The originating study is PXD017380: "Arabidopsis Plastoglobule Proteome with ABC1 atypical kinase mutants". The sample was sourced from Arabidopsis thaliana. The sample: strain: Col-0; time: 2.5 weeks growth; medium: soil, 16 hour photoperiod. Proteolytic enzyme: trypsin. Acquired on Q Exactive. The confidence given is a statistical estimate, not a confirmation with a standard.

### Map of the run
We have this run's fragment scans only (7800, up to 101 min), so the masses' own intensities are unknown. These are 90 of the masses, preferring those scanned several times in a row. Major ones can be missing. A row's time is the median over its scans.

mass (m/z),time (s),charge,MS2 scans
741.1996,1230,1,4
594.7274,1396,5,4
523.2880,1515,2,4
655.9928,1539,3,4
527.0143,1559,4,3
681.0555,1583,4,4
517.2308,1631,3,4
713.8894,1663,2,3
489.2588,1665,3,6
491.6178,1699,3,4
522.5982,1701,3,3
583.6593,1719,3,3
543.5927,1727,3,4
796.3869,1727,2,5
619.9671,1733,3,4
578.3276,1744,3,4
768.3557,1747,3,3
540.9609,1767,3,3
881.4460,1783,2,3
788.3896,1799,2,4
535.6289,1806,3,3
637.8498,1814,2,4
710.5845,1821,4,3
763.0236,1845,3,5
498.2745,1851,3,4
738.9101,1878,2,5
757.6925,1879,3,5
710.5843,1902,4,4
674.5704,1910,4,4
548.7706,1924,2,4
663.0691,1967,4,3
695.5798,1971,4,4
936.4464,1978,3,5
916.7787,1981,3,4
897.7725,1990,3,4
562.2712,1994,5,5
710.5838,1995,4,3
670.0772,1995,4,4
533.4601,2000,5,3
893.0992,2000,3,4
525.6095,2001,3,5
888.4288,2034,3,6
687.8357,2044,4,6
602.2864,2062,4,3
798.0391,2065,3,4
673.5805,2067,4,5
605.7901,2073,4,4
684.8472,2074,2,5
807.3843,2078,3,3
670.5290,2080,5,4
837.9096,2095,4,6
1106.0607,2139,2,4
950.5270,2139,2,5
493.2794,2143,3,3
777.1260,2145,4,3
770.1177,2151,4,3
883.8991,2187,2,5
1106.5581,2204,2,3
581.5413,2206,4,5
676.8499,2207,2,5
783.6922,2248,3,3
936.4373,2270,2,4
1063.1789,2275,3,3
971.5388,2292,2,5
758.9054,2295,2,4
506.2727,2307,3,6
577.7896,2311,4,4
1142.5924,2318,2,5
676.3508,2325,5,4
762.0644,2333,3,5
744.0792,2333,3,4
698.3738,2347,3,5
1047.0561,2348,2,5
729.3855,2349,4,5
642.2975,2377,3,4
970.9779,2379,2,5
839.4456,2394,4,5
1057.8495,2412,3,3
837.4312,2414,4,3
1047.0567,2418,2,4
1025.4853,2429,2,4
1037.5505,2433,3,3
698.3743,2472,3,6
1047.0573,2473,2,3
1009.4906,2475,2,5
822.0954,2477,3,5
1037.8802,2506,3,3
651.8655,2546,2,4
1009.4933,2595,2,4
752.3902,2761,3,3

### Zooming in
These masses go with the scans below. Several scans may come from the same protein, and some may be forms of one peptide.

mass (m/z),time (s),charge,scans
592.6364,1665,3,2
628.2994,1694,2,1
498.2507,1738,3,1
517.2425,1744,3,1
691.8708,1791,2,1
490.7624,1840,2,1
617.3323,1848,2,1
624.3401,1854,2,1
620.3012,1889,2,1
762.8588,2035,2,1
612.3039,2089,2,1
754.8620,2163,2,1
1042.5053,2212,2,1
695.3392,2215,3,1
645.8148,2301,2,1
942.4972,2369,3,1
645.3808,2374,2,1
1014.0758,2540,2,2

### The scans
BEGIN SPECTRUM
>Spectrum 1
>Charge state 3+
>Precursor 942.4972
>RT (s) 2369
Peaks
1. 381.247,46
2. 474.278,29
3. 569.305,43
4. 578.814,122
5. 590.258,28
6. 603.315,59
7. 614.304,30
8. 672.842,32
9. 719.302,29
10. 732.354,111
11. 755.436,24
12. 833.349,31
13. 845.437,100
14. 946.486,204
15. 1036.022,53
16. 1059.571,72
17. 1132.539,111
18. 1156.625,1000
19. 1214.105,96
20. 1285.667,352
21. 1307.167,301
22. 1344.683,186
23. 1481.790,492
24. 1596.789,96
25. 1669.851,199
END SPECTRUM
Annotation: 603.315 (y5); 732.354 (y6 +E); 845.437 (y7 +L); 946.486 (y8 +T); 1059.571 (y9 +L); 1156.625 (y10 +P); 578.814 (y10++); 1285.667 (y11 +E); 1481.790 (y13 +PV); 1036.022 (y18++); 1214.105 (y21++ +LNE); 1307.167 (y23++ +SV); 755.436 (b7); 1344.683 (b12); 672.842 (b12++); 1669.851 (b15 +PVE); 381.247 (b4-H2O)
Putative IDs:
- VLSVLNEATC(cam)K(me)DPVEPLTLEEIADR, uncertain, 45%
- VLSVLNEATC(cam)KD(me)PVEPLTLEEIADR, uncertain, 40%
Source protein: Glucose-6-phosphate isomerase 1, chloroplastic (PGI1, Q8H103)

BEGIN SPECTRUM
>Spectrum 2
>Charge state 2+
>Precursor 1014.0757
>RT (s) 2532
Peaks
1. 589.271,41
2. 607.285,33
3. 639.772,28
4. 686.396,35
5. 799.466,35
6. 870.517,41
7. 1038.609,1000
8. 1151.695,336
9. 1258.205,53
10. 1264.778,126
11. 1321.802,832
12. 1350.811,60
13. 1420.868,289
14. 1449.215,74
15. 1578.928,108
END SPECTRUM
Annotation: 686.396 (y6); 870.517 (y8 +AL); 1038.609 (y10 +PA); 1151.695 (y11 +L); 1264.778 (y12 +L); 1321.802 (y13 +G); 1420.868 (y14 +V); 1578.928 (y16 +SA); 589.271 (b6-H2O)
Putative IDs:
- TSIM(ox)SAVGLLPAALQGINVR, probable, 90%
Source protein: Glucose-6-phosphate isomerase 1, chloroplastic (PGI1, Q8H103)

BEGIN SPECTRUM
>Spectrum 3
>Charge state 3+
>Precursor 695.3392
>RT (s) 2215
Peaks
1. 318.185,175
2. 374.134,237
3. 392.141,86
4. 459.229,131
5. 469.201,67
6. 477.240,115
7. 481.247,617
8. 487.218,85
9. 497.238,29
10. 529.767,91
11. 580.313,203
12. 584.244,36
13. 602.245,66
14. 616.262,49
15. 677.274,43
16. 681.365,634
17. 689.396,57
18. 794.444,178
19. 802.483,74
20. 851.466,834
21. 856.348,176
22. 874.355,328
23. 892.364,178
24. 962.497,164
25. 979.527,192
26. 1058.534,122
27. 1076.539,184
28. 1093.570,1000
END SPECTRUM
Annotation: 318.185 (y3 +GNK); 481.247 (y4 +Y); 580.313 (y5 +V); 681.365 (y6 +T); 794.444 (y7 +L); 851.466 (y8 +G); 979.527 (y9 +Q); 1093.570 (y10 +N); 392.141 (b3 +EFD); 677.274 (b6 +LDG); 892.364 (b8 +NT); 962.497 (y9-NH3); 1076.539 (y10-NH3); 374.134 (b3-H2O); 487.218 (b4-H2O); 602.245 (b5-H2O); 874.355 (b8-H2O)
Putative IDs:
- EFDLDGNTVNQGLTVYGNK, secure, 99%
Source protein: Glucose-6-phosphate isomerase 1, chloroplastic (PGI1, Q8H103)

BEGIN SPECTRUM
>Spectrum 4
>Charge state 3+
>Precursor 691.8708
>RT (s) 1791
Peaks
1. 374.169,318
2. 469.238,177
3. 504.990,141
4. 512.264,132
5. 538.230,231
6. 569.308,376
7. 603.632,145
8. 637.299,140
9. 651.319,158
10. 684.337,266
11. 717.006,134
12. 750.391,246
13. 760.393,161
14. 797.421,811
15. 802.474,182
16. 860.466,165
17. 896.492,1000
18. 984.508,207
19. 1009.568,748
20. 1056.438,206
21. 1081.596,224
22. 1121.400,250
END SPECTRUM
Annotation: nothing assigned
Putative IDs: no reliable match

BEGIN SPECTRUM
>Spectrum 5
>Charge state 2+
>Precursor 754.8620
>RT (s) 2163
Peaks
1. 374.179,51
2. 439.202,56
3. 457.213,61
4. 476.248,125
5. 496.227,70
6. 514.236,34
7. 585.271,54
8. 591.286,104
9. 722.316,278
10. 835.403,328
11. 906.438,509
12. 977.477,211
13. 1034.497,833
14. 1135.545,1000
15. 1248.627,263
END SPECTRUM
Annotation: 476.248 (y4); 722.316 (y6 +MD); 835.403 (y7 +L); 906.438 (y8 +A); 977.477 (y9 +A); 1034.497 (y10 +G); 1135.545 (y11 +T); 1248.627 (y12 +L); 374.179 (b3 +EML); 457.213 (b4-H2O); 514.236 (b5-H2O); 585.271 (b6-H2O)
Putative IDs:
- EMLTGAALMDEATR, secure, 99%
Source protein: Glucose-6-phosphate isomerase 1, chloroplastic (PGI1, Q8H103)

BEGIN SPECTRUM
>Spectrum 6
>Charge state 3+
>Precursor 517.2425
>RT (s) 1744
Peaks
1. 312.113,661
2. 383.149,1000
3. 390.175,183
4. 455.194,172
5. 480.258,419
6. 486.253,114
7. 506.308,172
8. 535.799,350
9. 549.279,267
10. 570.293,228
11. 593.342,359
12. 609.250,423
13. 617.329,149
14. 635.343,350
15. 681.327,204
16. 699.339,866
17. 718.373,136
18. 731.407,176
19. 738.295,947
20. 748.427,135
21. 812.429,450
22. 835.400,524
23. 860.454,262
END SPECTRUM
Annotation: 570.293 (y4); 699.339 (y5 +E); 812.429 (y6 +I); 312.113 (b2 +C(pam)H); 383.149 (b3 +A); 609.250 (b5 +PE); 738.295 (b6 +E); 635.343 (y5-CH4SO); 681.327 (y5-H2O); 748.427 (y6-CH4SO)
Putative IDs:
- C(pam)HAPEEIEM(ox)IYK, favoured, 75%
Source protein: Glucose-6-phosphate isomerase 1, chloroplastic (PGI1, Q8H103), if the peptide is right

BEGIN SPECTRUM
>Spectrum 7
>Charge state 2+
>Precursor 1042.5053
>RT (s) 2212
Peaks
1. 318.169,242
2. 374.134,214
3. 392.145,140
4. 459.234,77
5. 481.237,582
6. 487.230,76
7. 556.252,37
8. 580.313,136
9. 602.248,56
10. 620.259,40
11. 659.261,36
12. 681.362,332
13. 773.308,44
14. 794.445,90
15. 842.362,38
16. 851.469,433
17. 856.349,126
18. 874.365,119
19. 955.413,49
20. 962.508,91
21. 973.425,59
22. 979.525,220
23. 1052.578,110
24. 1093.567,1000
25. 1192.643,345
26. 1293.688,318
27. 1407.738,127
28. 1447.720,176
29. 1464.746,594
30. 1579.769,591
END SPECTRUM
The same neutral mass as scan 3, in a different charge state and at about the same time. Shared peaks include scan 3's b3, y4, y5, y6, y7, y8, y9 and y10.
Annotation: 481.237 (y4); 580.313 (y5 +V); 681.362 (y6 +T); 794.445 (y7 +L); 851.469 (y8 +G); 979.525 (y9 +Q); 1093.567 (y10 +N); 1192.643 (y11 +V); 1293.688 (y12 +T); 1407.738 (y13 +N); 1464.746 (y14 +G); 1579.769 (y15 +D); 392.145 (b3 +EFD); 620.259 (b5 +LD); 962.508 (y9-NH3); 1447.720 (y14-NH3); 374.134 (b3-H2O); 487.230 (b4-H2O); 602.248 (b5-H2O); 659.261 (b6-H2O); 773.308 (b7-H2O); 874.365 (b8-H2O); 973.425 (b9-H2O)
Putative IDs:
- EFDLDGNTVNQGLTVYGNK, secure, 99%
Source protein: Glucose-6-phosphate isomerase 1, chloroplastic (PGI1, Q8H103)

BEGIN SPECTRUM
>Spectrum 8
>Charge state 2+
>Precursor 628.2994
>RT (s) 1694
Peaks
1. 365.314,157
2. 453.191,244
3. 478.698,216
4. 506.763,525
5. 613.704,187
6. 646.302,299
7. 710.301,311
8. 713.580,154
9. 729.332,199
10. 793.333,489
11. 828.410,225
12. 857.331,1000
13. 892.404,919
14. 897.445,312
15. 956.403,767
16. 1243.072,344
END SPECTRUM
Annotation: 453.191 (y3 +MM(ox)R); 710.301 (y5 +EQ); 857.331 (y6 +M(ox)); 956.403 (y7 +V); 478.698 (y7++); 646.302 (y5-CH4SO); 793.333 (y6-CH4SO); 892.404 (y7-CH4SO)
Putative IDs:
- VSIVM(ox)EQMM(ox)R, uncertain, 50%
- VSIVM(ox)EQM(ox)MR, uncertain, 40%
Source protein: Delta-1-pyrroline-5-carboxylate dehydrogenase 12A1, mitochondrial (ALDH12A1, Q8VZC3)

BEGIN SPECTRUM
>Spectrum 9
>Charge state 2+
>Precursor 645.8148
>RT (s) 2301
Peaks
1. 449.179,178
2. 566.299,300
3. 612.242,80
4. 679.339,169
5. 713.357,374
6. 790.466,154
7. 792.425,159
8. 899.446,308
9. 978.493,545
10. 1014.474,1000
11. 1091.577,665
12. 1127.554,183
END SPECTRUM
Annotation: 566.299 (y4); 713.357 (y5 +F); 899.446 (y6 +W); 1014.474 (y7 +D); 1127.554 (y8 +L)
Putative IDs:
- YLDWFYQQK, secure, 99%
Source protein: Glucose-6-phosphate isomerase 1, chloroplastic (PGI1, Q8H103)

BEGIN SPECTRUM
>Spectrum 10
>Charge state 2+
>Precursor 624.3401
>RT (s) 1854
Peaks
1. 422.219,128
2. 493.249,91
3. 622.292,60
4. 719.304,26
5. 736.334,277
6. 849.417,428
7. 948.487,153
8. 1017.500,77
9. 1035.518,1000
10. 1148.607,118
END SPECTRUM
Annotation: 493.249 (y4); 622.292 (y5 +E); 736.334 (y6 +N); 849.417 (y7 +L); 948.487 (y8 +V); 1035.518 (y9 +S); 1148.607 (y10 +L); 719.304 (y6-NH3); 1017.500 (y9-H2O)
Putative IDs:
- VLSVLNEATC(pam)K, favoured, 70%
Source protein: Glucose-6-phosphate isomerase 1, chloroplastic (PGI1, Q8H103), if the peptide is right

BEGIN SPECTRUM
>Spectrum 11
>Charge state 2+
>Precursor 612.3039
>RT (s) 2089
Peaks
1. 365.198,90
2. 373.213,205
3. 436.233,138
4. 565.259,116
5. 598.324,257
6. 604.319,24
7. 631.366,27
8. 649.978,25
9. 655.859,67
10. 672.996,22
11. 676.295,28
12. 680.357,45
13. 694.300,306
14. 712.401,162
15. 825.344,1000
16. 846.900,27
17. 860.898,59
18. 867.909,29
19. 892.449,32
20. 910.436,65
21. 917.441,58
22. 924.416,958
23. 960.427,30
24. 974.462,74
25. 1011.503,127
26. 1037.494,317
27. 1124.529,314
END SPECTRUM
Annotation: 565.259 (y4); 694.300 (y5 +E); 825.344 (y6 +M); 924.416 (y7 +V); 1037.494 (y8 +I); 1124.529 (y9 +S); 676.295 (y5-H2O)
Putative IDs:
- VSIVMEQMMR, secure, 99%
Source protein: Delta-1-pyrroline-5-carboxylate dehydrogenase 12A1, mitochondrial (ALDH12A1, Q8VZC3)

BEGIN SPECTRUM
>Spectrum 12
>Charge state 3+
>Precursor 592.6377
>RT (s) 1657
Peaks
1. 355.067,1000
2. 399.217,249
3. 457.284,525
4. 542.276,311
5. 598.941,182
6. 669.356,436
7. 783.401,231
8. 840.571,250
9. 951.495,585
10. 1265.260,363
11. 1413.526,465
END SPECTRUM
Annotation: 457.284 (y4); 669.356 (y6 +PD); 783.401 (y7 +N); 951.495 (y9 +PA); 542.276 (b4)
Putative IDs:
- KFEHPWPANPDPNVK, probable, 90%
Source protein: Acetyl-coenzyme A carboxylase carboxyl transferase subunit alpha, chloroplastic (CAC3, Q9LD43)

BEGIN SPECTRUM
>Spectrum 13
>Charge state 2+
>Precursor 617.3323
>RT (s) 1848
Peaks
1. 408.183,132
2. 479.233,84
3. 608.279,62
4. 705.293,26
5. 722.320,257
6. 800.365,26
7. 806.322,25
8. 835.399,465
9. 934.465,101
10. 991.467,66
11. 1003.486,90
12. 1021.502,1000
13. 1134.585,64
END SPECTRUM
Annotation: 479.233 (y4); 608.279 (y5 +E); 722.320 (y6 +N); 835.399 (y7 +L); 934.465 (y8 +V); 1021.502 (y9 +S); 1134.585 (y10 +L); 705.293 (y6-NH3); 1003.486 (y9-H2O)
Putative IDs:
- VLSVLNEATC(cam)K, secure, 99%
Source protein: Glucose-6-phosphate isomerase 1, chloroplastic (PGI1, Q8H103)

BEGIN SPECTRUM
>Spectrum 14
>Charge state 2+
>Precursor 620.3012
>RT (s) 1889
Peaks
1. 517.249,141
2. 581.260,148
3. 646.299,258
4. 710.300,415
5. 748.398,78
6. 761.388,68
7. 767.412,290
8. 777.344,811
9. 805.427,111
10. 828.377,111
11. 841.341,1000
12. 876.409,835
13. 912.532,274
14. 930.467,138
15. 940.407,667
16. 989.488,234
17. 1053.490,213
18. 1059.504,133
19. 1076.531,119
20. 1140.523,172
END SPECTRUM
Relative to scan 11, this peptide measures about 15.99 Da heavier. Shifted by that mass: that scan's y4 to 581.260, y5 to 710.300, y6 to 841.341, y7 to 940.407, y8 to 1053.490.
Annotation: 581.260 (y4); 710.300 (y5 +E); 841.341 (y6 +M); 940.407 (y7 +V); 1053.490 (y8 +I); 1140.523 (y9 +S); 646.299 (y5-CH4SO); 777.344 (y6-CH4SO); 876.409 (y7-CH4SO); 989.488 (y8-CH4SO); 1076.531 (y9-CH4SO)
Putative IDs:
- VSIVMEQM(ox)MR, uncertain, 50%
- VSIVMEQMM(ox)R, uncertain, 50%
Source protein: Delta-1-pyrroline-5-carboxylate dehydrogenase 12A1, mitochondrial (ALDH12A1, Q8VZC3)

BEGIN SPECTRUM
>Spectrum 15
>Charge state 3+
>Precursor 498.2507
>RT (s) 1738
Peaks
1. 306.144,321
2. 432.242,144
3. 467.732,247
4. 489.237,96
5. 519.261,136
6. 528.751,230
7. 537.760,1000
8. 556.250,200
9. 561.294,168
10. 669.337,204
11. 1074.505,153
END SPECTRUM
Annotation: 556.250 (y5); 669.337 (y6 +L); 489.237 (y9++ +GNH); 1074.505 (y10 +P); 537.760 (y10++); 306.144 (b3 +SFA); 528.751 (y10-H2O++)
Putative IDs:
- SFAIPGNHLGQQSH, probable, 90%
Source protein: Delta-1-pyrroline-5-carboxylate dehydrogenase 12A1, mitochondrial (ALDH12A1, Q8VZC3)

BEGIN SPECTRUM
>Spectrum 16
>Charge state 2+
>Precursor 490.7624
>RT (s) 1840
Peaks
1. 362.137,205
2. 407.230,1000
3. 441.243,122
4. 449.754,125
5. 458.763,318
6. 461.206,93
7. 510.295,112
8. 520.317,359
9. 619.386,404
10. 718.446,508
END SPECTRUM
Annotation: 407.230 (y3 +PYK); 520.317 (y4 +L); 619.386 (y5 +V); 718.446 (y6 +V); 362.137 (b3 +DM(ox)V); 461.206 (b4 +V); 510.295 (b5-CH4SO); 458.763 (p-CH4SO++)
Putative IDs:
- DM(ox)VVLPYK, secure, 99%
Source protein: Glucose-6-phosphate isomerase 1, chloroplastic (PGI1, Q8H103)

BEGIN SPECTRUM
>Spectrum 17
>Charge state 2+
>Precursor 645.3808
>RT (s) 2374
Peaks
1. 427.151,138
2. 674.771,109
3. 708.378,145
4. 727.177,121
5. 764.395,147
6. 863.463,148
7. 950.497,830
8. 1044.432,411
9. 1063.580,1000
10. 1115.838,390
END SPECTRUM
Annotation: 764.395 (y6); 863.463 (y7 +V); 950.497 (y8 +S); 1063.580 (y9 +I)
Putative IDs:
- IIISVNQLFDK, probable, 90%
Source protein: 4-coumarate--CoA ligase-like 7 (4CLL7, Q9M0X9)

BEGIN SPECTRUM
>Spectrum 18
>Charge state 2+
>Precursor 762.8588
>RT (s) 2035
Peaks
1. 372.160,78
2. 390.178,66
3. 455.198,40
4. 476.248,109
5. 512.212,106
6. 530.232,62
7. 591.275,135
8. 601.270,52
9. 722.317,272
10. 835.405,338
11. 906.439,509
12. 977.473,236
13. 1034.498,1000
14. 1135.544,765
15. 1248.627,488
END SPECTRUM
Relative to scan 5, this peptide measures about 15.99 Da heavier. The peaks in common include that scan's y4, y6, y7, y8, y9, y10, y11 and y12.
Annotation: 476.248 (y4); 591.275 (y5 +D); 722.317 (y6 +M); 835.405 (y7 +L); 906.439 (y8 +A); 977.473 (y9 +A); 1034.498 (y10 +G); 1135.544 (y11 +T); 1248.627 (y12 +L); 372.160 (b3-H2O); 530.232 (b5-H2O); 601.270 (b6-H2O)
Putative IDs:
- EM(ox)LTGAALMDEATR, secure, 99%
Source protein: Glucose-6-phosphate isomerase 1, chloroplastic (PGI1, Q8H103)

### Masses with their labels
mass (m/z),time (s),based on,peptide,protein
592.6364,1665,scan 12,KFEHPWPANPDPNVK,CAC3
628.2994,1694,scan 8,VSIVM(ox)EQMM(ox)R (site uncertain),ALDH12A1
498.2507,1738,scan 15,SFAIPGNHLGQQSH,ALDH12A1
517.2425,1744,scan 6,C(pam)HAPEEIEM(ox)IYK (uncertain),"PGI1, if the peptide is right"
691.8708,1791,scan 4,unlabelled,-
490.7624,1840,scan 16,DM(ox)VVLPYK,PGI1
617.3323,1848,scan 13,VLSVLNEATC(cam)K,PGI1
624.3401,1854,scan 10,VLSVLNEATC(pam)K (uncertain),"PGI1, if the peptide is right"
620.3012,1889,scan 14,VSIVMEQM(ox)MR (site uncertain),ALDH12A1
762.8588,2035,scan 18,EM(ox)LTGAALMDEATR,PGI1
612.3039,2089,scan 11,VSIVMEQMMR,ALDH12A1
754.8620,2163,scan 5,EMLTGAALMDEATR,PGI1
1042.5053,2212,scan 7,EFDLDGNTVNQGLTVYGNK,PGI1
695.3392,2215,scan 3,EFDLDGNTVNQGLTVYGNK,PGI1
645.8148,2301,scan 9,YLDWFYQQK,PGI1
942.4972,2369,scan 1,VLSVLNEATC(cam)K(me)DPVEPLTLEEIADR (site uncertain),PGI1
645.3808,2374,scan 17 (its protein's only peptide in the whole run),IIISVNQLFDK,4CLL7 (rests on one peptide)
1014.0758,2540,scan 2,TSIM(ox)SAVGLLPAALQGINVR,PGI1

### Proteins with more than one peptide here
- Scans 1, 2, 3, 5, 7, 9, 13, 16 and 18: 7 peptides of Glucose-6-phosphate isomerase 1, chloroplastic (PGI1, Q8H103). These scans cover residues 78-86, 309-342, 369-376, 397-415 and 539-563 of its 613 residues. Scans 6 and 10 may belong here too.
- Scans 8, 11, 14 and 15: 2 peptides of Delta-1-pyrroline-5-carboxylate dehydrogenase 12A1, mitochondrial (ALDH12A1, Q8VZC3). These scans cover residues 178-191 and 235-244 of its 556 residues.